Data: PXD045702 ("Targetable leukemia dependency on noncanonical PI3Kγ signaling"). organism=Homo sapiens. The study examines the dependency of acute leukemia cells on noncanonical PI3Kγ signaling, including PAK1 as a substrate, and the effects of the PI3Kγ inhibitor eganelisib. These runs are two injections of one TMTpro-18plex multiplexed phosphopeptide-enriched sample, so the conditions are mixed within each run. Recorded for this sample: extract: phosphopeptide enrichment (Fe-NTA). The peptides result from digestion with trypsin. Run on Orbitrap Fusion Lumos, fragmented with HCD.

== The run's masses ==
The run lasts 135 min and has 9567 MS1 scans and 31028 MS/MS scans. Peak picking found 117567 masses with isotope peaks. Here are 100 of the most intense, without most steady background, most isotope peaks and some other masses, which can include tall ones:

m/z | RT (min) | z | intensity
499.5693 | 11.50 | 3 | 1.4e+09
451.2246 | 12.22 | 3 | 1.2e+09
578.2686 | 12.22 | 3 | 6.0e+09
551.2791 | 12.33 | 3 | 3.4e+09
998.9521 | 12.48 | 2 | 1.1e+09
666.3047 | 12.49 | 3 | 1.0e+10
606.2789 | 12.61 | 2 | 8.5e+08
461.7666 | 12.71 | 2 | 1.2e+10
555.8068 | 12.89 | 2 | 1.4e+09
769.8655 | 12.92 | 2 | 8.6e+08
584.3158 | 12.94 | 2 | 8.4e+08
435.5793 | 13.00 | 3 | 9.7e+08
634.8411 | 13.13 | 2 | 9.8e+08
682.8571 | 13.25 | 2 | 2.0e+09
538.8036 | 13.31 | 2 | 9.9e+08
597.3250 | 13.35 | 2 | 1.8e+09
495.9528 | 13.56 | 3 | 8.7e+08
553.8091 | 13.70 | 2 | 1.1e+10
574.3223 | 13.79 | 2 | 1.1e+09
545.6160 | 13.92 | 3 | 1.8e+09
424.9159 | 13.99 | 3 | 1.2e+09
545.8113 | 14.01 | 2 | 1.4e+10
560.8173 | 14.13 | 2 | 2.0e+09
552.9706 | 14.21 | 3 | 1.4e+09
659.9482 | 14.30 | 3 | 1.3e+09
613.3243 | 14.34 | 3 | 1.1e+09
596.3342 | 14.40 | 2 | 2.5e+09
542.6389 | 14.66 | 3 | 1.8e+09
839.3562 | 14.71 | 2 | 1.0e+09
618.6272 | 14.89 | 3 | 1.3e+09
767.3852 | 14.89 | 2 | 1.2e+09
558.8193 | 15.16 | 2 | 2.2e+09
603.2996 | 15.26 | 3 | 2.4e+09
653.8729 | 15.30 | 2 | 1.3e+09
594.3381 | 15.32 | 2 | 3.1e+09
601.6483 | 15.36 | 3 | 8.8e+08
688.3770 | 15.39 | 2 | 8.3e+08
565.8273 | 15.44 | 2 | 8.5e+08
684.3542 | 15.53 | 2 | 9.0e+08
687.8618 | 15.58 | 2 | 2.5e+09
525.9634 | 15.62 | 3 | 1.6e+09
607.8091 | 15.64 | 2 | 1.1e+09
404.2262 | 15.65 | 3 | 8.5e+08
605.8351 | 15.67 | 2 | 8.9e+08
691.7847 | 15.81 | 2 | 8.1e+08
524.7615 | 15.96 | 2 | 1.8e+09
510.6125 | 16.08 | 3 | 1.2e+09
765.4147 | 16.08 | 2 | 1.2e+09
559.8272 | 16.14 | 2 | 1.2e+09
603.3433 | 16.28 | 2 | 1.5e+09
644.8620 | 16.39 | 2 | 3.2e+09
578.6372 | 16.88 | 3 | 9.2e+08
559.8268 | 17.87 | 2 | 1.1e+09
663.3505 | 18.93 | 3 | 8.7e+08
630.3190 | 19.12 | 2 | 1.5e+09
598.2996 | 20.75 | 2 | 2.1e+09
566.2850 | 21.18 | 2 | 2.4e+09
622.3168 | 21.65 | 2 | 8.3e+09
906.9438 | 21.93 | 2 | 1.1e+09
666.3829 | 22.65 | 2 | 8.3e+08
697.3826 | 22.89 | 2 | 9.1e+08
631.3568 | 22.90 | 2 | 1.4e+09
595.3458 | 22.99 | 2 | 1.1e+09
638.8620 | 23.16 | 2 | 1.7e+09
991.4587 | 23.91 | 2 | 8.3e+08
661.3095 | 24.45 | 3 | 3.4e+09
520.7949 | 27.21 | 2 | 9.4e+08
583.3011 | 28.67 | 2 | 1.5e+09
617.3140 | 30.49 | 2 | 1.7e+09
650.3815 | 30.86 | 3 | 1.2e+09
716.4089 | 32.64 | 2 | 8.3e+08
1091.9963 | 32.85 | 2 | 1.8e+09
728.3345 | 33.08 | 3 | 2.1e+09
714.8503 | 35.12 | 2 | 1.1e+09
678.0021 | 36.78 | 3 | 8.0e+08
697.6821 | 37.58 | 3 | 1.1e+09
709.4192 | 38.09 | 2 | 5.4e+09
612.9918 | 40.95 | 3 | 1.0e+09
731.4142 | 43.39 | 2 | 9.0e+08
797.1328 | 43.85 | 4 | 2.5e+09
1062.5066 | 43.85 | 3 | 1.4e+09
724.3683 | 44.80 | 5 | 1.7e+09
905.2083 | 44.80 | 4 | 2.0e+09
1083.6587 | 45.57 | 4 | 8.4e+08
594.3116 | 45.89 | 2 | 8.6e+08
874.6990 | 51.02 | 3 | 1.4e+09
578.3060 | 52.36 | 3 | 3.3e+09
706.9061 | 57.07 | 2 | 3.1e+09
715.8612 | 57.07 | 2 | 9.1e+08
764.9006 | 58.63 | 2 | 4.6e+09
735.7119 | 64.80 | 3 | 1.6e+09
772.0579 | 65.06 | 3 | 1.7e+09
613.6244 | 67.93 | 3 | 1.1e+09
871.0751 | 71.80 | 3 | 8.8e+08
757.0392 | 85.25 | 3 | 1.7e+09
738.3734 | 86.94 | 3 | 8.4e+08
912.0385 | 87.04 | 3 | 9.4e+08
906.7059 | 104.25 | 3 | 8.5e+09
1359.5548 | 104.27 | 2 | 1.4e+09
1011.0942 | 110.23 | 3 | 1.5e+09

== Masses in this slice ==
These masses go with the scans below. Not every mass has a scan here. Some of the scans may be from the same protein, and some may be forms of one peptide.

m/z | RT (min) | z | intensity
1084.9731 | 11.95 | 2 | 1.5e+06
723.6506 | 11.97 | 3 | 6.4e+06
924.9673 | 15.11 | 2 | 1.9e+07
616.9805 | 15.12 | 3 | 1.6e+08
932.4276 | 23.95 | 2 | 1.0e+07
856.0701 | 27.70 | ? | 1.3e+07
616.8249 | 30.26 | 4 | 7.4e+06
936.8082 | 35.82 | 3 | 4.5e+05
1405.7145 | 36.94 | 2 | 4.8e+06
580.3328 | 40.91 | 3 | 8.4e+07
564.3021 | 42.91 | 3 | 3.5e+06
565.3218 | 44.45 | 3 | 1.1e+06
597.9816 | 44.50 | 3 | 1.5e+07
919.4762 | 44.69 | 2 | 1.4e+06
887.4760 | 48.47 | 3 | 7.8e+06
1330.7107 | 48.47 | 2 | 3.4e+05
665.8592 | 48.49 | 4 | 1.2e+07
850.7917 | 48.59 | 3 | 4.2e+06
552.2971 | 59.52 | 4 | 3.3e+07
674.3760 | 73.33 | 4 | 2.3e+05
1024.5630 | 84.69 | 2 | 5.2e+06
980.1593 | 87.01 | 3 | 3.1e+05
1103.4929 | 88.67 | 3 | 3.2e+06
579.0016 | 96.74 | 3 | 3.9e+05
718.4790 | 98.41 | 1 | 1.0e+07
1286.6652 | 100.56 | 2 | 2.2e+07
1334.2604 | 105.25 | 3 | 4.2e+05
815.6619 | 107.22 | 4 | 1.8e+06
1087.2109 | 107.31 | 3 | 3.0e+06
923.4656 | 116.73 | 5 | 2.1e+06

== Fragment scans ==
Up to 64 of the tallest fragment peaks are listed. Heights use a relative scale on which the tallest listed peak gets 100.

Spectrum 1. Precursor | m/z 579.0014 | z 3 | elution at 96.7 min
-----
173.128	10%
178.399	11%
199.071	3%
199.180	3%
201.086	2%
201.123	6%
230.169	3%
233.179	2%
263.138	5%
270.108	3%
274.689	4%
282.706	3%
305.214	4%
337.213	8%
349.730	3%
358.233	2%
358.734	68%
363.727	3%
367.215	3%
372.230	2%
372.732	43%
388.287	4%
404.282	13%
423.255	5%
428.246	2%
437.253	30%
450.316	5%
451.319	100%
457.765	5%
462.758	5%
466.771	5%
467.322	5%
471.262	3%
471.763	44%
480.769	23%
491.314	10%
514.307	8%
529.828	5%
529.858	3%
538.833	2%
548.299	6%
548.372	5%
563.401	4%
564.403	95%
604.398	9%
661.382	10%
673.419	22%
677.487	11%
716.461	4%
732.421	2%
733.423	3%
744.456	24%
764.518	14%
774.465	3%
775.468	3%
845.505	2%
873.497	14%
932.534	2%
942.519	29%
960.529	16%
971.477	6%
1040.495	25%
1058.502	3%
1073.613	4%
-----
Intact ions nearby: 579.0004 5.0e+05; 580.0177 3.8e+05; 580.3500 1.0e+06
Marked peaks: y1+ (451.319); y2+ (564.403); b7-H2O+ (1040.495); b5-H3PO4+ (744.456); b4-H3PO4+ (673.419); b7-H3PO4+ (960.529); b6-H3PO4+ (873.497); y4+ (764.518); b1+ (404.282); y3+ (677.487); internal SL-CO (173.128); b2+ (491.314); b3+ (604.398); internal SL (201.123); b6+ (971.477); b8-H3PO4+ (1073.613); whole tag (305.214); y2++ (282.706); b7+ (1058.502); internal AE (201.086)
Peptide: [+304.2071]-VSLS[+79.9663]AESLLK[+304.2071]
Confidence: almost certain, 99%
Competing matches: none found

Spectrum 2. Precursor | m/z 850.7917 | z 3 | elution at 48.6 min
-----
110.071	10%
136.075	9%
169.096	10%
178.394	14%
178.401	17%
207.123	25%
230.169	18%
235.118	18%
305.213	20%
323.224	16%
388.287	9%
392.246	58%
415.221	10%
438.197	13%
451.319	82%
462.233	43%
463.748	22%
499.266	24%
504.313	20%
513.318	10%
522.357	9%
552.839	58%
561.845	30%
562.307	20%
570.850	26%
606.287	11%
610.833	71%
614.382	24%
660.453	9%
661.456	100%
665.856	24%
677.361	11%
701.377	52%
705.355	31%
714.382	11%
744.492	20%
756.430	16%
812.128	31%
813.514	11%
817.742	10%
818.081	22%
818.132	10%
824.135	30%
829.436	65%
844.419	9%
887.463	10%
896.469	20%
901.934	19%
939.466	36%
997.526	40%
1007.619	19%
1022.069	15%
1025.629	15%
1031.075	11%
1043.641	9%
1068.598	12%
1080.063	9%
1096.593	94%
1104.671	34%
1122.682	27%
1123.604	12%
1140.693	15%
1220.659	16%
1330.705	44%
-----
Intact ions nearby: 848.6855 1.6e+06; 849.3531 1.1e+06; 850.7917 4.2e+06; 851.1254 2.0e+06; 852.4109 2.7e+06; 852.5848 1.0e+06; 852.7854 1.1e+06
Marked peaks: y3+ (661.456); b8+ (1096.593); y1+ (451.319); y8++ (610.833); b5+ (829.436); b1+ (392.246); b4+ (701.377); b10+ (1330.705); b7+ (997.526); y8-H3PO4++ (561.845); y8-H3PO4+ (1122.682); internal PH-CO (207.123); b10++ (665.856); whole tag (305.213); y4-H3PO4+ (744.492); y7++ (562.307); b15-H3PO4++ (896.469); internal PH (235.118); y8+ (1220.659); y7-H3PO4+ (1025.629); internal PPDQ (438.197); a8+ (1068.598); y7+ (1123.604); y17-H3PO4++ (1031.075); internal PPDQPA (606.287); b11++ (714.382); prec-H3PO4+++ (818.132); y7-H3PO4++ (513.318); imm H (110.071); internal PA (169.096); y17++ (1080.063)
Peptide: [+304.2071]-SPPDQPAVPHPPPST[+79.9663]PIK[+304.2071]
Confidence: highly likely, 90%
Competing matches: [+304.2071]-SPPDQPAVPHPPPS[+79.9663]TPIK[+304.2071] [less likely, 5%]

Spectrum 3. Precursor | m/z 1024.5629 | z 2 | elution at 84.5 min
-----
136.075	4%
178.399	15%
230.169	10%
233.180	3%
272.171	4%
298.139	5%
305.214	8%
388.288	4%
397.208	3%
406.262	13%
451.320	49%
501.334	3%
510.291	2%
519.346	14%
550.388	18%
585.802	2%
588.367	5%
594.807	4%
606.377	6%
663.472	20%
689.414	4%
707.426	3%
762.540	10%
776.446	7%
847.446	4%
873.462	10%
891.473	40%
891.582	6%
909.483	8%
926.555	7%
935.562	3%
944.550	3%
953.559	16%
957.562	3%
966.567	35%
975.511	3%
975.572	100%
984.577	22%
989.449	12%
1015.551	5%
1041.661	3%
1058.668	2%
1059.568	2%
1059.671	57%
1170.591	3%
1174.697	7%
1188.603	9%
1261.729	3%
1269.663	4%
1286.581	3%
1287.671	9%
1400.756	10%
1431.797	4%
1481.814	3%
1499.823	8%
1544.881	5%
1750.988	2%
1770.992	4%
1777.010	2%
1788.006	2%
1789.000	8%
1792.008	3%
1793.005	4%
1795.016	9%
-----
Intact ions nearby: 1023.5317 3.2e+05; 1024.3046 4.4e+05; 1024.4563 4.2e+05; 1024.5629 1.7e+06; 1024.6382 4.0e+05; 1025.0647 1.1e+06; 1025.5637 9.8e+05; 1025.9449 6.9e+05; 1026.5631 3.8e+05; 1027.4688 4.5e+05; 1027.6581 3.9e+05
Marked peaks: prec-H3PO4++ (975.572); y7+ (1059.671); y1+ (451.320); b6-H3PO4+ (891.473); y3+ (663.472); y2+ (550.388); b2+ (519.346); b1+ (406.262); b6+ (989.449); b11-H3PO4+ (1400.756); y4+ (762.540); b9-H3PO4+ (1188.603); b10-H3PO4+ (1287.671); whole tag (305.214); b12-H3PO4+ (1499.823); b5-H3PO4+ (776.446); y8+ (1174.697); y5+ (891.582); b3+ (606.377); b3-H2O+ (588.367); prec-H2O++ (1015.551); y12-H3PO4+ (1544.881); internal PAE (298.139); y11-H3PO4+ (1431.797); b4-H2O+ (689.414); y7-H2O+ (1041.661); b4+ (707.426); b9+ (1286.581); b2-H2O+ (501.334); internal PAEV (397.208); b8-H3PO4+ (1059.568); internal PAEVL (510.291)
Peptide: [+304.2071]-TISTS[+79.9663]DPAEVLVK[+304.2071]
Confidence: highly likely, 85%
Competing matches: [+304.2071]-TIST[+79.9663]SDPAEVLVK[+304.2071] [less likely, 15%]

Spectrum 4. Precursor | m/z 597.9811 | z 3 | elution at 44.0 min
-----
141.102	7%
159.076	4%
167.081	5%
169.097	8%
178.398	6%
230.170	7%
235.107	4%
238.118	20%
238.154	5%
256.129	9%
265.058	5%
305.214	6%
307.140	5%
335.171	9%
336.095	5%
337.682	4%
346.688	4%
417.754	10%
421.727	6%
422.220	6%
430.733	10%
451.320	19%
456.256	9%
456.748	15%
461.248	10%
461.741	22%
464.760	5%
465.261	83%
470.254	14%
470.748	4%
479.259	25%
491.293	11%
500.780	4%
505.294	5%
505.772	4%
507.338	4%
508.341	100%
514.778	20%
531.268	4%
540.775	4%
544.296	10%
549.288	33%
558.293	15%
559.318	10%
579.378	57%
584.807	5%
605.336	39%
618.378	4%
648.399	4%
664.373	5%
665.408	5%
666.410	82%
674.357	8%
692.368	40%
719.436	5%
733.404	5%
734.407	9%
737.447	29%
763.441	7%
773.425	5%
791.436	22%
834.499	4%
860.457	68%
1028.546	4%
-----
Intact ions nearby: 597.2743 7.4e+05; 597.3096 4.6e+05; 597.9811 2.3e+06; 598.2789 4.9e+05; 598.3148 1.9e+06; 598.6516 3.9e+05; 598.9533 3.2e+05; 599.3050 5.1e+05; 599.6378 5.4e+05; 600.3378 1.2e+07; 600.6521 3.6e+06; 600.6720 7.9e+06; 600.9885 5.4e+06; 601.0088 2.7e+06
Marked peaks: y2+ (508.341); y4+ (666.410); b5-H3PO4+ (860.457); y3+ (579.378); b3+ (692.368); b2+ (605.336); y5+ (737.447); b4+ (791.436); internal PAS-H2O (238.118); y1+ (451.320); b1+ (491.293); y6++ (417.754); internal PAS (256.129); internal PA (169.097); b3-H2O+ (674.357); a4+ (763.441); internal PA-CO (141.102); whole tag (305.214); y5-H2O+ (719.436); b4-H2O+ (773.425); a3+ (664.373); internal S[+79.9663]PA (336.095); internal S[+79.9663]P (265.058); y6+ (834.499); b7-H3PO4+ (1028.546); y4-H2O+ (648.399); internal AS (159.076)
Peptide: [+304.2071]-WNSVS[+79.9663]PASAGK[+304.2071]
Confidence: almost certain, 99%
Competing matches: none found

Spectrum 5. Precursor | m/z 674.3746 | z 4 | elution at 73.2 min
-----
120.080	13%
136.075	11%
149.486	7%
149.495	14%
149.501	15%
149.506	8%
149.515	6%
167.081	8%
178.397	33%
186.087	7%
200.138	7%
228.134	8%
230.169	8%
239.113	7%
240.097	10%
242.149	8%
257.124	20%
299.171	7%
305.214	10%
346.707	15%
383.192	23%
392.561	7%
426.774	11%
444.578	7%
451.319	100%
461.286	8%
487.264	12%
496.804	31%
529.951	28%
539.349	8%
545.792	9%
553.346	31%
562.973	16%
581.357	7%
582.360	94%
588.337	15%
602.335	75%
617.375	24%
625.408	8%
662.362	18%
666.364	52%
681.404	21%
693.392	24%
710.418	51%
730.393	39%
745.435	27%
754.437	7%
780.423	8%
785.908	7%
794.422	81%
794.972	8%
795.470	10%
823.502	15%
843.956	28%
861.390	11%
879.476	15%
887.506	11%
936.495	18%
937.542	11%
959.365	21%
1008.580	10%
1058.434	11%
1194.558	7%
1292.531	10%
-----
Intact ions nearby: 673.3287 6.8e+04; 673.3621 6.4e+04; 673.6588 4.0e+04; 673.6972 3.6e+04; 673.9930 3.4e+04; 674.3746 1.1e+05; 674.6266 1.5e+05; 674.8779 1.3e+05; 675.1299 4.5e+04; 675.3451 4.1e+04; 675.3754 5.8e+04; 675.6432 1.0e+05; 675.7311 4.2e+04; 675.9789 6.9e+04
Marked peaks: y1+ (451.319); y2+ (582.360); b8++ (794.422); b5++ (602.335); b6++ (666.364); y3+ (710.418); b7++ (730.393); b4-H3PO4++ (496.804); b5-H3PO4++ (553.346); b9++ (843.956); b8-H3PO4++ (745.435); y3-NH3+ (693.392); b6-H3PO4++ (617.375); b7-H3PO4++ (681.404); internal QQ (257.124); b11++ (936.495); y4+ (823.502); b10++ (879.476); y5+ (937.542); b2++ (426.774); b11-H3PO4++ (887.506); y6+ (1008.580); b9-H3PO4++ M+1 (795.470); whole tag (305.214); b4++ (545.792); internal IQ (242.149); b9-H3PO4++ (794.972); internal QV (228.134); b3-H3PO4++ (461.286); internal QVA (299.171); internal AN (186.087); b8-NH3++ (785.908); internal QV-CO (200.138)
Peptide: [+304.2071]-K[+304.2071]DS[+79.9663]AIQQQVANLQMK[+304.2071]
Confidence: almost certain, 99%
Competing matches: none found

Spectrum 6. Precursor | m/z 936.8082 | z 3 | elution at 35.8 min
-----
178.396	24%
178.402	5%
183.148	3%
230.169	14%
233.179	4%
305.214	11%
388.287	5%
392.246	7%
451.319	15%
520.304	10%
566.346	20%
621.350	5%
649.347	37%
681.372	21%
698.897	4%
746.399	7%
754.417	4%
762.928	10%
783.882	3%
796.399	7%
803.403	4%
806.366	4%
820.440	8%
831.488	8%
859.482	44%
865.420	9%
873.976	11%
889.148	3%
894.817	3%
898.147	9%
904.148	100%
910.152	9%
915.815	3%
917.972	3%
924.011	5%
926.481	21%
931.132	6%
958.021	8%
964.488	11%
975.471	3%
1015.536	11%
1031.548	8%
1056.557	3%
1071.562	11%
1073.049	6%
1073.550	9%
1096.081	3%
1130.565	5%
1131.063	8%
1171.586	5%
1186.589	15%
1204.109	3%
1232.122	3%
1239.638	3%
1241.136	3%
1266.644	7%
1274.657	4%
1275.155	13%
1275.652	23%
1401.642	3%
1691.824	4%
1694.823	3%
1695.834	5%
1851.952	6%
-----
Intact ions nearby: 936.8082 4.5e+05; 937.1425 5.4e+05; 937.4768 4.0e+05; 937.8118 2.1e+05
Marked peaks: prec-H3PO4+++ (904.148); b5+ (859.482); b3+ (649.347); y3+ (681.372); y11-H3PO4++ (926.481); y2+ (566.346); y1+ (451.319); b8+ (1186.589); b13-H3PO4++ (1015.536); b10++ (873.976); whole tag (305.214); y6-H3PO4+ (964.488); b7+ (1071.562); b2+ (520.304); y8-H3PO4++ (762.928); y5-H3PO4+ (865.420); b14-H3PO4++ M+1 (1073.550); b15-H3PO4++ M+1 (1131.063); y13-H3PO4++ (1031.548); a5+ (831.488); y9-H3PO4++ (820.440); b12-H3PO4++ (958.021); y4+ (796.399); b1+ (392.246); b4+ (746.399); y11-H3PO4+ (1851.952); b14-H3PO4++ (1073.049); prec-NH3+++ (931.132); b15-H3PO4++ (1130.565); a3+ (621.350); y7-H3PO4++ (698.897); y8-NH3++ (803.403); y11++ (975.471)
Peptide: [+304.2071]-SQEPIPDDQK[+304.2071]VS[+79.9663]DDDK[+304.2071]
Confidence: almost certain, 99%
Competing matches: none found

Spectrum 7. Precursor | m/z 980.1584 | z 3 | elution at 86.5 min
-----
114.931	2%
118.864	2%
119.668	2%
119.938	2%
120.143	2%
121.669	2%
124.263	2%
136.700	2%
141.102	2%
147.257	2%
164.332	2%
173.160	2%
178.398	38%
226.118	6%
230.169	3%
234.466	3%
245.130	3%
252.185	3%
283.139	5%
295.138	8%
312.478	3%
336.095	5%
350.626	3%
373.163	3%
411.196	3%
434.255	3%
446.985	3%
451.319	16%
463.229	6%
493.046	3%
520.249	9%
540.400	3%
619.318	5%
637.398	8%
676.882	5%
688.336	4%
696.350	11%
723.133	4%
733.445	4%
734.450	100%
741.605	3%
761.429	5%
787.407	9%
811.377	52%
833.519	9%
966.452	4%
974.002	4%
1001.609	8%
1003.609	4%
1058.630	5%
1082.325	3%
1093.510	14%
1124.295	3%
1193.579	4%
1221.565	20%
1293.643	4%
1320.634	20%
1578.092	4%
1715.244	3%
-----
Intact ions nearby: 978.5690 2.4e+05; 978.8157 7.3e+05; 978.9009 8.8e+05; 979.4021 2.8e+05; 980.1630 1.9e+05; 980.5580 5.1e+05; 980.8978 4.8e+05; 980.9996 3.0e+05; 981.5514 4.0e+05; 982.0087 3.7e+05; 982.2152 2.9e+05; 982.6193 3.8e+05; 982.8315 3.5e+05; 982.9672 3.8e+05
Marked peaks: y3+ (734.450); b4+ (811.377); b9+ (1320.634); b8+ (1221.565); y1+ (451.319); b7+ (1093.510); b3+ (696.350); y4+ (833.519); y2+ (637.398); y6+ (1001.609); internal PQ (226.118); internal PGQ (283.139); internal PAS[+79.9663] (336.095); y10-H3PO4++ (676.882); y7+ (1058.630); a8+ (1193.579); b1+ (434.255); internal PGQQ (411.196)
Peptide: [+304.2071]-EFDDPGQQVPAS[+79.9663]PQGPAVPWK[+304.2071]
Confidence: almost certain, 99%
Competing matches: none found

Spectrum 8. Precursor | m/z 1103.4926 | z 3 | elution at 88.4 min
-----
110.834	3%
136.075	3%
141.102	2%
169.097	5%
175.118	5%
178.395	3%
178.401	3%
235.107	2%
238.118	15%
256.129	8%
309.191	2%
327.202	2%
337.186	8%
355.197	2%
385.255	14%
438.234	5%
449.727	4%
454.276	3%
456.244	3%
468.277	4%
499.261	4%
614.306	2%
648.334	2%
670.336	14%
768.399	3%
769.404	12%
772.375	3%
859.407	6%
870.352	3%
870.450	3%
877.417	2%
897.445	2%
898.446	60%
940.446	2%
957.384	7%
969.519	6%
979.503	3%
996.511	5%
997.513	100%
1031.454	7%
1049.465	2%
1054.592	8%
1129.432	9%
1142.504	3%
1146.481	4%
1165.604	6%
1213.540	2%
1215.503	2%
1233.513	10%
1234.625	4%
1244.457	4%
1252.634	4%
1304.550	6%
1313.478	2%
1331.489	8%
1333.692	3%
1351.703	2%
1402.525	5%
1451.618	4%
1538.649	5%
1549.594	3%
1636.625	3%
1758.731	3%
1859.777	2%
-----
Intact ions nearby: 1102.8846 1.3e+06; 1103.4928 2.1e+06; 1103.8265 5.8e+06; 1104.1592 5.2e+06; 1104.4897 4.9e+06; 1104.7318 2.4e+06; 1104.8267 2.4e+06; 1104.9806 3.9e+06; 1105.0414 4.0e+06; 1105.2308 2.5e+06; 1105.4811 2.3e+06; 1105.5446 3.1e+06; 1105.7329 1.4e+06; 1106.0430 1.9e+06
Marked peaks: b6+ (997.513); b5+ (898.446); internal PAS-H2O (238.118); y3+ (385.255); b3+ (670.336); b4+ (769.404); y12-H3PO4+ (1233.513); y10+ (1129.432); y12+ (1331.489); internal PAS (256.129); y8+ (957.384); y10-H3PO4+ (1031.454); y13-H3PO4+ (1304.550); a6+ (969.519); y8-H3PO4+ (859.407); b8+ (1165.604); y15-H3PO4+ (1538.649); y13+ (1402.525); internal PA (169.097); y1+ (175.118); b9-H2O+ (1234.625); y14-H3PO4+ (1451.618); y11+ (1244.457); y11-H3PO4+ (1146.481); b1+ (468.277); b9+ (1252.634); y15+ (1636.625); imm Y (136.075); a5+ (870.450); y7-H3PO4+ (772.375); y7+ (870.352); internal PASVT (456.244); y14+ (1549.594); y17-H3PO4+ (1758.731); b10-H2O+ (1333.692); b6-H2O+ (979.503); y4-H3PO4+ (454.276); y12-H2O+ (1313.478); internal PA-CO (141.102); internal VPAS (355.197); b10+ (1351.703); y5-H3PO4+ (614.306); y18-H3PO4+ (1859.777); internal SF (235.107)
Peptide: [+304.2071]-YSDVEVPASVTGYSFASDGDSGTC[+57.0215]S[+79.9663]PLR
Confidence: almost certain, 99%
Competing matches: none found

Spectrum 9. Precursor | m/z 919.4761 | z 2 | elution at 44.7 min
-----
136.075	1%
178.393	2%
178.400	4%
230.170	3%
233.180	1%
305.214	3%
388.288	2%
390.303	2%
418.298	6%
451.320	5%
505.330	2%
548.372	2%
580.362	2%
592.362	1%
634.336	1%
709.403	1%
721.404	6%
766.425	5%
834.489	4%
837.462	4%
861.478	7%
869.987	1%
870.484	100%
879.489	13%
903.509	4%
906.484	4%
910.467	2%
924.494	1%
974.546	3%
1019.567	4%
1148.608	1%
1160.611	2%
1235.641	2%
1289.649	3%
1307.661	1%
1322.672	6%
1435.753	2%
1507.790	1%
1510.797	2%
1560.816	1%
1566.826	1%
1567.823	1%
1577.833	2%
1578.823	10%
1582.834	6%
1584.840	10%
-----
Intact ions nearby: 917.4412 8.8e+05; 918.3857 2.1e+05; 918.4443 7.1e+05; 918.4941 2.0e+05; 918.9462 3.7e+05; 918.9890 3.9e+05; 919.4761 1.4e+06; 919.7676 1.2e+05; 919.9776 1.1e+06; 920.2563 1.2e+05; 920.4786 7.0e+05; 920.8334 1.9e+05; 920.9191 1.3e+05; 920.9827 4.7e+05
Marked peaks: prec-H3PO4++ (870.484); b1+ (418.298); y10-H3PO4+ (1322.672); y1+ (451.320); y4+ (766.425); y5+ (837.462); b6-H3PO4+ (903.509); y7-H2O+ (1019.567); y6-H2O+ (906.484); whole tag (305.214); b10-H3PO4+ (1289.649); b7-H3PO4+ (974.546); y2+ (580.362); b2+ (505.330); b9-H3PO4+ (1160.611); y9-H3PO4+ (1235.641); a1+ (390.303); prec-H2O++ (910.467); y8-H2O+ (1148.608); y6+ (924.494); y3+ (709.403)
Peptide: [+304.2071]-LSS[+79.9663]Q[+0.9840]ISAGEEK[+304.2071]
Confidence: highly likely, 90%
Competing matches: none found

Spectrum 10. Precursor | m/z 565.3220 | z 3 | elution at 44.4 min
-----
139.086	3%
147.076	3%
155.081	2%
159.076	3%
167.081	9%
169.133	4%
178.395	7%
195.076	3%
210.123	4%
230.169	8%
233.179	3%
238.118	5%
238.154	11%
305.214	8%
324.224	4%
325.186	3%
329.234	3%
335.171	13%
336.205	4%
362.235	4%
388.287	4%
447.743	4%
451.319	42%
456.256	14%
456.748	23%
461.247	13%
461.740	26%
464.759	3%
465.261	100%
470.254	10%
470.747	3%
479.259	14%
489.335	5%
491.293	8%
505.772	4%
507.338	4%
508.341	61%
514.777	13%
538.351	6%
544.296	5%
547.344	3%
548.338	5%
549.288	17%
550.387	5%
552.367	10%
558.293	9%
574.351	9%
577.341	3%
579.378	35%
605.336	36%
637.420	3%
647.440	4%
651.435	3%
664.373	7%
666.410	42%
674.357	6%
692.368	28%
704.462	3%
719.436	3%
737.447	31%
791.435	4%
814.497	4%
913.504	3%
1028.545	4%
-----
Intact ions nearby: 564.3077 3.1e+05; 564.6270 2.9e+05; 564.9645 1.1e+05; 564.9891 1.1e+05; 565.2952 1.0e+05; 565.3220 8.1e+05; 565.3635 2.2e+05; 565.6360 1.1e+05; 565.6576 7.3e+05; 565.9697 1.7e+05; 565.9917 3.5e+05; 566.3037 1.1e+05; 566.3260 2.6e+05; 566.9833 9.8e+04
Relative to scan 4, the neutral mass is about 97.98 Da lighter. The peaks in common include that scan's b2+, b3+, b4+, y1+, y2+, y3+, y4+ and y5+.
Marked peaks: y2+ (508.341); y4+ (666.410); y1+ (451.319); b2+ (605.336); y3+ (579.378); y5+ (737.447); b3+ (692.368); internal S[-18.0106]P (167.081); b1+ (491.293); whole tag (305.214); a3+ (664.373); b3-H2O+ (674.357); internal S[-18.0106]PA (238.118); b7+ (1028.545); b4+ (791.435); a2+ (577.341); y5-H2O+ (719.436); internal S[-18.0106]P-CO (139.086); internal AS (159.076)
Peptide: [+304.2071]-WNSVS[-18.0106]PASAGK[+304.2071]
Confidence: highly likely, 90%
Competing matches: none found

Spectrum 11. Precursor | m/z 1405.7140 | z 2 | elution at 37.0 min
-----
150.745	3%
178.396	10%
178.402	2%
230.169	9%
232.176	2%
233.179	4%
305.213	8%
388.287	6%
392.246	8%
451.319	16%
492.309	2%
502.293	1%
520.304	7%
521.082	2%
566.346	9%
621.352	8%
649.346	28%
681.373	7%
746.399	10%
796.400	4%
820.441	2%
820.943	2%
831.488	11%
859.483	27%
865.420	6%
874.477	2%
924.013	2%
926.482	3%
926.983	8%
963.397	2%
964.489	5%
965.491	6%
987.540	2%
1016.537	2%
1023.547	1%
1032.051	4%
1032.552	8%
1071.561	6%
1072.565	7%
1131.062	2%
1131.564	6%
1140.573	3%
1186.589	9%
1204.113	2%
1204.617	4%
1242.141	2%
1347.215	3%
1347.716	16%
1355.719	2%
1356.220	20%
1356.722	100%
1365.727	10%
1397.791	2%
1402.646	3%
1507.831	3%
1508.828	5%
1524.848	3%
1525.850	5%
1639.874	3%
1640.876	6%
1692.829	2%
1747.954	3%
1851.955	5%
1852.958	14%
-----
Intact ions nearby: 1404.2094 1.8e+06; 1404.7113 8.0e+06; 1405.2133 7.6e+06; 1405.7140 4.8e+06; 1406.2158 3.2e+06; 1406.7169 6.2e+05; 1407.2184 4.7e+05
Marked peaks: prec-H3PO4++ M+2 (1356.722); b3+ (649.346); b5+ (859.483); prec-H3PO4++ M+1 (1356.220); y1+ (451.319); y11-H3PO4+ M+1 (1852.958); a5+ (831.488); b4+ (746.399); b8+ (1186.589); y2+ (566.346); whole tag (305.213); y11-H3PO4++ M+1 (926.983); b1+ (392.246); a3+ (621.352); y3+ (681.373); b2+ (520.304); b7+ M+1 (1072.565); y9-H3PO4+ M+1 (1640.876); b7+ (1071.561); y5-H3PO4+ (865.420); y6-H3PO4+ M+1 (965.491); y11-H3PO4+ (1851.955); y6-H3PO4+ (964.489); y8-H3PO4+ M+1 (1525.850); y4+ (796.400); y8-H3PO4+ (1524.848); y11-H3PO4++ (926.482); y9-H3PO4+ (1639.874); prec-H3PO4++ (1355.719); a2+ (492.309); internal PDDQK[+304.2071]V (987.540); y9-H3PO4++ M+1 (820.943); y5+ (963.397); y9-H3PO4++ (820.441); b2-H2O+ (502.293)
Peptide: [+304.2071]-SQEPIPDDQK[+304.2071]VS[+79.9663]DDDK[+304.2071] via the M+2 peak
Confidence: almost certain, 99%
Competing matches: none found

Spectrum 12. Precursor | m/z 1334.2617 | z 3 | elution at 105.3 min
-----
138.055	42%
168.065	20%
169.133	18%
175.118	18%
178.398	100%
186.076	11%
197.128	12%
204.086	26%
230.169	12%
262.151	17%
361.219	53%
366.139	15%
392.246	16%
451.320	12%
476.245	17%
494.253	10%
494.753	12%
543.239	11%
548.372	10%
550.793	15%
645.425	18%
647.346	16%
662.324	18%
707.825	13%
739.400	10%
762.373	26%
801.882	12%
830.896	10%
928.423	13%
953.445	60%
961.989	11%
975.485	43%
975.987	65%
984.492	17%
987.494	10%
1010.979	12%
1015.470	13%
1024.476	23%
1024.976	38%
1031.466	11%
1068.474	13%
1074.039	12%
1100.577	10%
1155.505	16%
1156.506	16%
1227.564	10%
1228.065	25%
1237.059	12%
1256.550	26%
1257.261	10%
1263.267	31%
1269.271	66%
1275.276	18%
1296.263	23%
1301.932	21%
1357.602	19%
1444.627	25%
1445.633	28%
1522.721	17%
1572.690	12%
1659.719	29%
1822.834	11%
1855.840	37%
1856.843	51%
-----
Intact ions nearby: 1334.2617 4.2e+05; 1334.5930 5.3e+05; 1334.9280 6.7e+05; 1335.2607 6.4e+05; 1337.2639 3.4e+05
Marked peaks: y7+ (953.445); y3+ (361.219); y16+ M+1 (1856.843); b16-H3PO4++ M+1 (1024.976); y16+ (1855.840); y14+ (1659.719); y12+ M+1 (1445.633); b4-H3PO4+ (762.373); y10+ (1256.550); y12+ (1444.627); y23-NH3++ M+1 (1228.065); b16-H3PO4++ (1024.476); y11+ (1357.602); y5+ (662.324); y1+ (175.118); y4+ (476.245); y2+ (262.151); y9+ M+1 (1156.506); b3-H3PO4+ (647.346); b1+ (392.246); y9+ (1155.505); y16++ (928.423); y8+ (1068.474); b11-H3PO4++ (801.882); y13+ (1572.690); b6-H3PO4++ (543.239); y23-NH3++ (1227.564)
Peptide: [+304.2071]-SWS[+79.9663]DRS[+79.9663]IFSGIGSTAEPVSQSTTSDYQWDVSR
Confidence: more likely than not, 70%
Competing matches: [+304.2071]-SWS[+79.9663]DRSIFS[+79.9663]GIGSTAEPVSQSTTSDYQWDVSR [less likely, 20%]

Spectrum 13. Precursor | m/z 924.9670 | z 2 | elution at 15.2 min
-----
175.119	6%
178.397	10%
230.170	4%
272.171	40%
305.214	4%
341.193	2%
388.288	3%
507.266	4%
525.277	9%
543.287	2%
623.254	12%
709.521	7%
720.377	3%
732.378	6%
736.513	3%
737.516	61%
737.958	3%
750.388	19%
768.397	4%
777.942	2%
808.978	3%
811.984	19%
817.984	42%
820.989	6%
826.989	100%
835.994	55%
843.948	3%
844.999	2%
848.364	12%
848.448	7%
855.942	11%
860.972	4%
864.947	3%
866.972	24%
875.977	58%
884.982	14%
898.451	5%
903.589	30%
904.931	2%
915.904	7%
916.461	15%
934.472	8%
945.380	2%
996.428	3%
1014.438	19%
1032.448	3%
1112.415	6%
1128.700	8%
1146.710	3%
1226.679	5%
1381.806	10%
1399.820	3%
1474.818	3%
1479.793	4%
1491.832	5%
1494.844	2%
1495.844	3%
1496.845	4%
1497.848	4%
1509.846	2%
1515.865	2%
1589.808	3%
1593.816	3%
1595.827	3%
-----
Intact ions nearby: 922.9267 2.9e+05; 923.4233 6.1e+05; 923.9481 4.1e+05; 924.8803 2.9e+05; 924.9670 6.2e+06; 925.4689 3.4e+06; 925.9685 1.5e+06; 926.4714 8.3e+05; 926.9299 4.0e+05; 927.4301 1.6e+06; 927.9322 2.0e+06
Marked peaks: b1+ (737.516); prec-H3PO4++ (875.977); y2+ (272.171); b3-H3PO4+ (903.589); y7-H3PO4+ (750.388); y9-H3PO4+ (1014.438); y7+ (848.364); y5+ (623.254); y5-H3PO4+ (525.277); b5-H3PO4+ (1128.700); a1+ (709.521); y1+ (175.119); y9+ (1112.415); b5+ (1226.679); b8-H3PO4+ (1479.793); whole tag (305.214); y3-H3PO4+ (341.193)
Peptide: [+304.2071]-K[+304.2071]PS[+79.9663]PQPSS[+79.9663]PR
Confidence: almost certain, 98%
Competing matches: none found

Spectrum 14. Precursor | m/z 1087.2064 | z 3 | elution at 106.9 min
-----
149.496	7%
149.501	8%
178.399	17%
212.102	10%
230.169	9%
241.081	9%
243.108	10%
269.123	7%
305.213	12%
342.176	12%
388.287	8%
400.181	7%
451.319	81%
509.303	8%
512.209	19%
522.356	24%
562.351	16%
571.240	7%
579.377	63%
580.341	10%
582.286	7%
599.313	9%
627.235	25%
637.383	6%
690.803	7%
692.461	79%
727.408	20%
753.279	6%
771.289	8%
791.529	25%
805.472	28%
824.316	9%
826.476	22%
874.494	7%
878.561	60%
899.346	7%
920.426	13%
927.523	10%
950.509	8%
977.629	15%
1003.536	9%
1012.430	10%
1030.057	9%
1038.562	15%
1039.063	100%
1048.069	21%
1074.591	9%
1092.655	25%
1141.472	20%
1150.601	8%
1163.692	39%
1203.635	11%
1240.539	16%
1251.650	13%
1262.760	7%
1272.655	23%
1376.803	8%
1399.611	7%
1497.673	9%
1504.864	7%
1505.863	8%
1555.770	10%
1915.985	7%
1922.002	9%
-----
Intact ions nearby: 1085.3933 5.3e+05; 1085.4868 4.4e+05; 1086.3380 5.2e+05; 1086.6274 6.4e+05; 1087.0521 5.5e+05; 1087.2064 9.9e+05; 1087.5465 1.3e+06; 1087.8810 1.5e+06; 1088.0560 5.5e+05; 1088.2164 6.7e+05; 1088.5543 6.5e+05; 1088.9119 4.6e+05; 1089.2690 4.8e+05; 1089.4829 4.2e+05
Marked peaks: y1+ (451.319); y3+ (692.461); y2+ (579.377); y5+ (878.561); y8+ (1163.692); y4+ (791.529); y7+ (1092.655); y2-NH3+ (562.351); y6+ (977.629); whole tag (305.213); internal VQN (342.176); internal PGG (212.102); b2-H2O+ (241.081); y11+ M+1 (1505.863); y10+ (1376.803); y11+ (1504.864); y9+ (1262.760); internal PGGG (269.123); internal NVAD (400.181)
Peptide: [+42.0106]-SEPGGGGGEDGSAGLEVSAVQNVADVSVLQK[+304.2071]
Confidence: highly likely, 90%
Competing matches: none found

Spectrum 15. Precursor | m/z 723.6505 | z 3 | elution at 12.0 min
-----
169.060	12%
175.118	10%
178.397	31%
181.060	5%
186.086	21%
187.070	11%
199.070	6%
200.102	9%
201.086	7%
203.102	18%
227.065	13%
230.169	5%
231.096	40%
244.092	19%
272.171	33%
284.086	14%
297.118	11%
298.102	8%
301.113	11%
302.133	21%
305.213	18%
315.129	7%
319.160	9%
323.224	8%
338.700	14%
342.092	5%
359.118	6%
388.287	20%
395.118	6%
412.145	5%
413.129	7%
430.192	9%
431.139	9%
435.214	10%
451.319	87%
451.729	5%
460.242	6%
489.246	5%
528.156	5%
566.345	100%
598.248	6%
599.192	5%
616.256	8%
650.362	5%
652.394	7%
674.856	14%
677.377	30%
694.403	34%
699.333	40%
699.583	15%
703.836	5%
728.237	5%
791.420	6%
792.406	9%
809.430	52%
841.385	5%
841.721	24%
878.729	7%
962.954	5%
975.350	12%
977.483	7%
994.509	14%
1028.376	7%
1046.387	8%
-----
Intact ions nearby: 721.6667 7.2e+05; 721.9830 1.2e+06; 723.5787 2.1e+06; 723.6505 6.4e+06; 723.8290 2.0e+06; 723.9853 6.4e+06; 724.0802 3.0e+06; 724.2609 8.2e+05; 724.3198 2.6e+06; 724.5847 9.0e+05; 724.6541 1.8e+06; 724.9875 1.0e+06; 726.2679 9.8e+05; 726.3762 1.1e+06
Marked peaks: y2+ (566.345); y1+ (451.319); y4+ (809.430); b2+ (231.096); y3+ (694.403); y3-NH3+ (677.377); b3+ (302.133); internal QG (186.086); internal QD (244.092); a2+ (203.102); whole tag (305.213); y6+ (994.509); y3-H2O++ (338.700); internal GE-H2O (169.060); b9+ (975.350); internal GE (187.070); internal QGE-H2O (297.118); internal GQD (301.113); b4+ (430.192); internal AQ (200.102); y4-NH3+ (792.406); internal GEED (431.139); b6+ (616.256); b10+ (1046.387); internal EA (201.086); internal QGE (315.129); y6-NH3+ (977.483); b10-H2O+ (1028.376); b6-H2O+ (598.248); y4-H2O+ (791.420); internal DQD (359.118); y5-H2O++ (460.242); y6-NH3++ (489.246)
Peptide: TEAQGEEDDAEGQDQDK[+304.2071]
Confidence: almost certain, 99%
Competing matches: none found

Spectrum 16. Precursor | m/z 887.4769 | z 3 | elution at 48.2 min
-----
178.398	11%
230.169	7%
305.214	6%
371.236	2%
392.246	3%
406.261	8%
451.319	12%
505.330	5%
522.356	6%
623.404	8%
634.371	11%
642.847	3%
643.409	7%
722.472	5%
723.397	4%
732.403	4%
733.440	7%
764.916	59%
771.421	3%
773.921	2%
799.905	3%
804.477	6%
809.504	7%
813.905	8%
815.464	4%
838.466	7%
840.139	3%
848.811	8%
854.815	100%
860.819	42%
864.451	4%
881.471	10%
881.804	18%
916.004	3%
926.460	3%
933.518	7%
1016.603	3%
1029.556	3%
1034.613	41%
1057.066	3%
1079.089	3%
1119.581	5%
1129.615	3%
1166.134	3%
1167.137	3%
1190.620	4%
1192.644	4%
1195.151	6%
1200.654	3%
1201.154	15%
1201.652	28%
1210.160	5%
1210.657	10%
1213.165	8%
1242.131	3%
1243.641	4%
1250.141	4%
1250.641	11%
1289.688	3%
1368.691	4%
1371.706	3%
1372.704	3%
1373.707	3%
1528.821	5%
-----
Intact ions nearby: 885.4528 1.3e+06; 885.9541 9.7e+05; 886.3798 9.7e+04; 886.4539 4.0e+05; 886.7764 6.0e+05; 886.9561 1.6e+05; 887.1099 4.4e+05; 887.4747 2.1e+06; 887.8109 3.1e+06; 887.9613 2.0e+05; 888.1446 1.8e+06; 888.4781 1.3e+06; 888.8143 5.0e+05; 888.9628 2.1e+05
Marked peaks: prec-H3PO4+++ (854.815); b12-H3PO4++ (764.916); y7+ (1034.613); prec-NH3+++ (881.804); y1+ (451.319); b3+ (634.371); prec-H2O+++ (881.471); y3+ (623.404); b1+ (406.261); b12++ (813.905); b6+ (933.518); y5+ (809.504); b4+ (733.440); y2+ (522.356); whole tag (305.214); b5+ (804.477); b8+ (1119.581); b12-H3PO4+ (1528.821); b2+ (505.330); y4+ (722.472); y13-H3PO4++ (815.464); b11++ (723.397); b9+ (1190.620); y13++ (864.451); b10+ (1289.688); y18-H3PO4++ (1079.089); b14++ (926.460); y7-H2O+ (1016.603); y17-H3PO4++ (1029.556); y11++ (771.421)
Peptide: [+304.2071]-TVEVAEGEAVRT[+79.9663]PQSVTAK[+304.2071]
Confidence: almost certain, 99%
Competing matches: none found

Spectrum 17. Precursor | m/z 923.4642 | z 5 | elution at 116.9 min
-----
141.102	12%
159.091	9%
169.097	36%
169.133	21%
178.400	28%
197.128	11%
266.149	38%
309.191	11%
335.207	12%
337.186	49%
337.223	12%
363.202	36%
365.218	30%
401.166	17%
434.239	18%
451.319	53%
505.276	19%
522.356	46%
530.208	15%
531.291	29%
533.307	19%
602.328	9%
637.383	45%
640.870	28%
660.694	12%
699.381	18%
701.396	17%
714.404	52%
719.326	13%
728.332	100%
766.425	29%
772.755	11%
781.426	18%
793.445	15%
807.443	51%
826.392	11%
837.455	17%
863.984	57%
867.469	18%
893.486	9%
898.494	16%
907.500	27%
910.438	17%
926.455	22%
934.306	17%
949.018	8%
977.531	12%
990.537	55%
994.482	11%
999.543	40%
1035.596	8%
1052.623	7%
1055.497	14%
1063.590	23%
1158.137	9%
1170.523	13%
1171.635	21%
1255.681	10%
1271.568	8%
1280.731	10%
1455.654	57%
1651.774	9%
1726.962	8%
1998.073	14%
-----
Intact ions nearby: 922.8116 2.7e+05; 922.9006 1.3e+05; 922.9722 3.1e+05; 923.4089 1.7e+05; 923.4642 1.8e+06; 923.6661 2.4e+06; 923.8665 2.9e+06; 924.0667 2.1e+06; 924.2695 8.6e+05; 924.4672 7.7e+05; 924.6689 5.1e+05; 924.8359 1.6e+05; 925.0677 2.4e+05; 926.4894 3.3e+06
Marked peaks: y10++ (728.332); y10+ (1455.654); b9++ (863.984); y1+ (451.319); b7++ (714.404); b8++ (807.443); internal PAPA (337.186); y2+ (522.356); y3+ (637.383); b12-H3PO4++ (999.543); internal PPA (266.149); internal PPPA (363.202); internal PA (169.097); internal PAPV (365.218); y4+ (766.425); internal PPPAPA (531.291); b6++ (640.870); y5+ (926.455); internal PV-CO (169.133); internal PAPAPV (533.307); internal PAPAPA (505.276); internal PPAPA (434.239); y14++ (910.438); internal PSTD (401.166); b10-H3PO4++ (898.494); internal PSTDE (530.208); b12-H3PO4+ (1998.073); y6+ (1055.497); y7+ (1170.523); y10-H2O++ (719.326); internal PA-CO (141.102); internal PV (197.128); y12++ (826.392); y16++ (994.482); b6+ (1280.731); y12+ (1651.774); imm W (159.091); b4-NH3+ (1035.596); b9+ (1726.962); b11-H3PO4++ (949.018); y8+ (1271.568); b4+ (1052.623)
Peptide: [+304.2071]-K[+304.2071]AEDLDFWLS[+79.9663]TTPPPAPAPAPAPVPSTDEC[+57.0215]EDAK[+304.2071]
Confidence: about even, 40%
Competing matches: [+304.2071]-K[+304.2071]AEDLDFWLST[+79.9663]TPPPAPAPAPAPVPSTDEC[+57.0215]EDAK[+304.2071] [less likely, 30%]; [+304.2071]-K[+304.2071]AEDLDFWLSTT[+79.9663]PPPAPAPAPAPVPSTDEC[+57.0215]EDAK[+304.2071] [less likely, 25%]

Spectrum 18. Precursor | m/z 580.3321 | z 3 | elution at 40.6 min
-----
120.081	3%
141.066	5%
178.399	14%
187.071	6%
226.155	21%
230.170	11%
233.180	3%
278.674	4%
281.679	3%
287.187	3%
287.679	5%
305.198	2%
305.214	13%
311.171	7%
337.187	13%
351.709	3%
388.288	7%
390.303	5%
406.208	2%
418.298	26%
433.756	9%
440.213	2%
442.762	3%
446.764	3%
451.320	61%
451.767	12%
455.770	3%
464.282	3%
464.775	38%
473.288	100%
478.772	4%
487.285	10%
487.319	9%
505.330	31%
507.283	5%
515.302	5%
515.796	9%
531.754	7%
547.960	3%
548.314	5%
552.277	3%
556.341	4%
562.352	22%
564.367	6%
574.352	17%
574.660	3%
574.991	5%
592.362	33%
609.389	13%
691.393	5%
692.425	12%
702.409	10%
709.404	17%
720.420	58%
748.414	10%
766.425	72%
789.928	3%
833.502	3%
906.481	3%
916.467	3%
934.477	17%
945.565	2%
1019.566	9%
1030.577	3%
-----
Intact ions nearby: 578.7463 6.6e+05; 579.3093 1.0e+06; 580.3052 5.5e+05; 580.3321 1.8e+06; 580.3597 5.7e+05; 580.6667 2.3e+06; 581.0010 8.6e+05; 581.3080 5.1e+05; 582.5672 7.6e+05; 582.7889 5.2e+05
Relative to scan 9, the neutral mass is about 98.96 Da lighter. Shared peaks include scan 9's b1+, b2+, y1+, y3+ and y4+.
Marked peaks: y4+ (766.425); y1+ (451.320); b4+ (720.420); b3+ (592.362); b2+ (505.330); b1+ (418.298); y2-H2O+ (562.352); y3+ (709.404); b3-H2O+ (574.352); whole tag (305.214); a4+ (692.425); b4-H2O+ (702.409); y4-H2O+ (748.414); y7+ (1019.566); b2-H2O+ (487.319); internal QIS[-18.0106] (311.171); a3+ (564.367); internal GE (187.071); y3-H2O+ (691.393); prec-NH3+++ M+1 (574.991); internal S[-18.0106]A (141.066); a1+ (390.303); b5+ (833.502); y2-H2O++ (281.679); prec-NH3+++ (574.660); b8+ (1030.577); y6+ (906.481)
Peptide: [+304.2071]-LSSQIS[-18.0106]AGEEK[+304.2071]
Confidence: highly likely, 90%
Competing matches: none found

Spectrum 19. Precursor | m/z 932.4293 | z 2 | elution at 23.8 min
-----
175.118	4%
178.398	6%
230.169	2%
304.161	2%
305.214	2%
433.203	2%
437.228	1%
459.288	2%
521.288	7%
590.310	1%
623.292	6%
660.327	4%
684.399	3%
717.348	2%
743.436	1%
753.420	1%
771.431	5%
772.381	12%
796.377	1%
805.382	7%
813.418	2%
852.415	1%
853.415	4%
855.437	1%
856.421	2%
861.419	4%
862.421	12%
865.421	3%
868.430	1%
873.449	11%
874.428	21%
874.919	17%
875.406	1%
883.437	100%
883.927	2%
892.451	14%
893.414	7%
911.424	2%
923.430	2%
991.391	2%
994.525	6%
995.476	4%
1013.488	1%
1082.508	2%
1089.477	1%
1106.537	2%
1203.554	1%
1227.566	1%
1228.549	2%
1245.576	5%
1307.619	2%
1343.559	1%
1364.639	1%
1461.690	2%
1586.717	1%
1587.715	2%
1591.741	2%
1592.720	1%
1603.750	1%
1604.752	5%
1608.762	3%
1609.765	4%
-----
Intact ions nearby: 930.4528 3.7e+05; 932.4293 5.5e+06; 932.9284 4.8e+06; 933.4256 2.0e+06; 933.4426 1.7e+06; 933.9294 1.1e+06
Marked peaks: prec-H3PO4++ (883.437); y7+ (873.449); b6-H3PO4+ (893.414); b2+ (521.288); y11-H3PO4++ (623.292); y11-H3PO4+ (1245.576); y5+ (660.327); y1+ (175.118); whole tag (305.214); b8-H3PO4+ (1106.537); b12-H3PO4+ (1591.741); y7-NH3+ (856.421); b6+ (991.391); b3-H3PO4+ (590.310); b12-H3PO4++ (796.377); y11+ (1343.559); y7++ (437.228)
Peptide: [+304.2071]-TDS[+79.9663]TSDGRPAWMR
Confidence: about even, 55%
Competing matches: [+304.2071]-TDST[+79.9663]SDGRPAWMR [less likely, 15%]; [+304.2071]-TDSTS[+79.9663]DGRPAWMR [less likely, 15%]

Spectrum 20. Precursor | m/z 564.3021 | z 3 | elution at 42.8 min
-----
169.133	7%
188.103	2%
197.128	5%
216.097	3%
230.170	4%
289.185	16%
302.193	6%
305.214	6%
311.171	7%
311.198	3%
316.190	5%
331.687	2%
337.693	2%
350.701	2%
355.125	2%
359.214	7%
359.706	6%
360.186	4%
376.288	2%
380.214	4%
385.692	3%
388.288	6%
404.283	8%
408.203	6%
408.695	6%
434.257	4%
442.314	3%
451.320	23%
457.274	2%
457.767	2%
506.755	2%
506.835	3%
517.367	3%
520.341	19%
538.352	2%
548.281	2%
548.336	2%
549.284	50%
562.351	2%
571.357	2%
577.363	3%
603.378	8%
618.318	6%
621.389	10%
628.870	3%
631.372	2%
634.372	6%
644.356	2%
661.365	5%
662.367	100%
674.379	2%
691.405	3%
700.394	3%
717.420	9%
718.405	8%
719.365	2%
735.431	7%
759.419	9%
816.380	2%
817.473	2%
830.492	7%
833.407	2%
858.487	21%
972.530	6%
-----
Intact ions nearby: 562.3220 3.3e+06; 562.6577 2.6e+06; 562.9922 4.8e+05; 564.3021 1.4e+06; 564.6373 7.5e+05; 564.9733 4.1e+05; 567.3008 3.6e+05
Marked peaks: b3+ (662.367); b2+ (549.284); y1+ (451.320); b5+ (858.487); y2-H3PO4+ (520.341); y3-H3PO4+ (621.389); b4+ (759.419); a5+ (830.492); internal PV-CO (169.133); y4-H3PO4+ (735.431); internal PVN (311.171); y4-NH3++ (408.695); a3+ (634.372); y2+ (618.318); y4-H2O++ (408.203); whole tag (305.214); b6+ (972.530); internal PV (197.128); y3++ (360.186); b1+ (434.257); y3-H3PO4++ (311.198); internal NT (216.097); internal NT-CO (188.103); y4+ (833.407); y4-NH3+ (816.380); y6-NH3++ (506.755); b3-H2O+ (644.356); y3+ (719.365)
Peptide: [+304.2071]-EDLPVNTS[+79.9663]K[+304.2071]
Confidence: almost certain, 98%
Competing matches: none found

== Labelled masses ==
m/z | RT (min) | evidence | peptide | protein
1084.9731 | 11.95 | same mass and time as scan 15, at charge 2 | TEAQGEEDDAEGQDQDK[+304.2071] | AP3D1 (or a close relative)
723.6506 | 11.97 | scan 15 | TEAQGEEDDAEGQDQDK[+304.2071] | AP3D1 (or a close relative)
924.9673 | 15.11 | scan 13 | [+304.2071]-K[+304.2071]PS[+79.9663]PQPSS[+79.9663]PR | CCNK
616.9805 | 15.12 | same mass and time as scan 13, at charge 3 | [+304.2071]-K[+304.2071]PS[+79.9663]PQPSS[+79.9663]PR | CCNK
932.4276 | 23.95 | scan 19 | [+304.2071]-TDS[+79.9663]TSDGRPAWMR (site uncertain) | DYNC1H1
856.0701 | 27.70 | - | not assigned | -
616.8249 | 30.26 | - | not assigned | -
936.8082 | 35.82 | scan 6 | [+304.2071]-SQEPIPDDQK[+304.2071]VS[+79.9663]DDDK[+304.2071] | MTDH
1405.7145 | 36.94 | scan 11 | [+304.2071]-SQEPIPDDQK[+304.2071]VS[+79.9663]DDDK[+304.2071] via the M+2 peak | MTDH
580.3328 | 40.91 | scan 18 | [+304.2071]-LSSQIS[-18.0106]AGEEK[+304.2071] | MTDH
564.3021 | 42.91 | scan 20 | [+304.2071]-EDLPVNTS[+79.9663]K[+304.2071] | MTDH
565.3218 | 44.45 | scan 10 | [+304.2071]-WNSVS[-18.0106]PASAGK[+304.2071] | MTDH
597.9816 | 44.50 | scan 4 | [+304.2071]-WNSVS[+79.9663]PASAGK[+304.2071] | MTDH
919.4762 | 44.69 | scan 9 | [+304.2071]-LSS[+79.9663]Q[+0.9840]ISAGEEK[+304.2071] | MTDH
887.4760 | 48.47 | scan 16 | [+304.2071]-TVEVAEGEAVRT[+79.9663]PQSVTAK[+304.2071] | MTDH
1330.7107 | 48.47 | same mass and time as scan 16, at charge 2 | [+304.2071]-TVEVAEGEAVRT[+79.9663]PQSVTAK[+304.2071] | MTDH
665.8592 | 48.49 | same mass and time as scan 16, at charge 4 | [+304.2071]-TVEVAEGEAVRT[+79.9663]PQSVTAK[+304.2071] | MTDH
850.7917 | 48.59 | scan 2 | [+304.2071]-SPPDQPAVPHPPPST[+79.9663]PIK[+304.2071] (site uncertain) | ADD1
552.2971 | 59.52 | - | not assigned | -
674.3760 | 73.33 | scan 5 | [+304.2071]-K[+304.2071]DS[+79.9663]AIQQQVANLQMK[+304.2071] | DYNC1H1
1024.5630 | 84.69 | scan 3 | [+304.2071]-TISTS[+79.9663]DPAEVLVK[+304.2071] (site uncertain) | MTDH
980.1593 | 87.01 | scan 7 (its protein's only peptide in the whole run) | [+304.2071]-EFDDPGQQVPAS[+79.9663]PQGPAVPWK[+304.2071] | ZNF397 (rests on one peptide)
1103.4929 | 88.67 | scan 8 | [+304.2071]-YSDVEVPASVTGYSFASDGDSGTC[+57.0215]S[+79.9663]PLR | ADD1
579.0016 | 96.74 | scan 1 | [+304.2071]-VSLS[+79.9663]AESLLK[+304.2071] | ELF2
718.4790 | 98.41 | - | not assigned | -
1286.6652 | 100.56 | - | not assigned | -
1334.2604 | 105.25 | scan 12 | [+304.2071]-SWS[+79.9663]DRS[+79.9663]IFSGIGSTAEPVSQSTTSDYQWDVSR (site uncertain) | MTDH
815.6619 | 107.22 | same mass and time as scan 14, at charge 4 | [+42.0106]-SEPGGGGGEDGSAGLEVSAVQNVADVSVLQK[+304.2071] | DYNC1H1
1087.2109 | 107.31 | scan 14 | [+42.0106]-SEPGGGGGEDGSAGLEVSAVQNVADVSVLQK[+304.2071] | DYNC1H1
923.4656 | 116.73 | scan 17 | [+304.2071]-K[+304.2071]AEDLDFWLS[+79.9663]TTPPPAPAPAPAPVPSTDEC[+57.0215]EDAK[+304.2071] (site uncertain) | AP3D1

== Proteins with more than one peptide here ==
- Scans 2 and 8: 2 peptides of Alpha-adducin (ADD1, P35611). These scans cover residues 407-434 and 600-617 of its 737 residues.
- Scans 3, 4, 6, 9, 10, 11, 12, 16, 18 and 20: 7 peptides of Protein LYRIC (MTDH, Q86UE4). These scans cover residues 132-150, 293-314, 339-370, 415-430, 471-479 and 492-504 of its 582 residues.
- Scans 5, 14 and 19: 3 peptides of Cytoplasmic dynein 1 heavy chain 1 (DYNC1H1, Q14204). These scans cover residues 2-32, 1228-1242 and 4366-4378 of its 4646 residues.
- Scans 15 and 17: 2 peptides of Isoform 2 of AP-3 complex subunit delta-1 (AP3D1, O14617-2). These scans cover residues 776-826 of its 1112 residues. 1 of the peptides could also come from a close relative.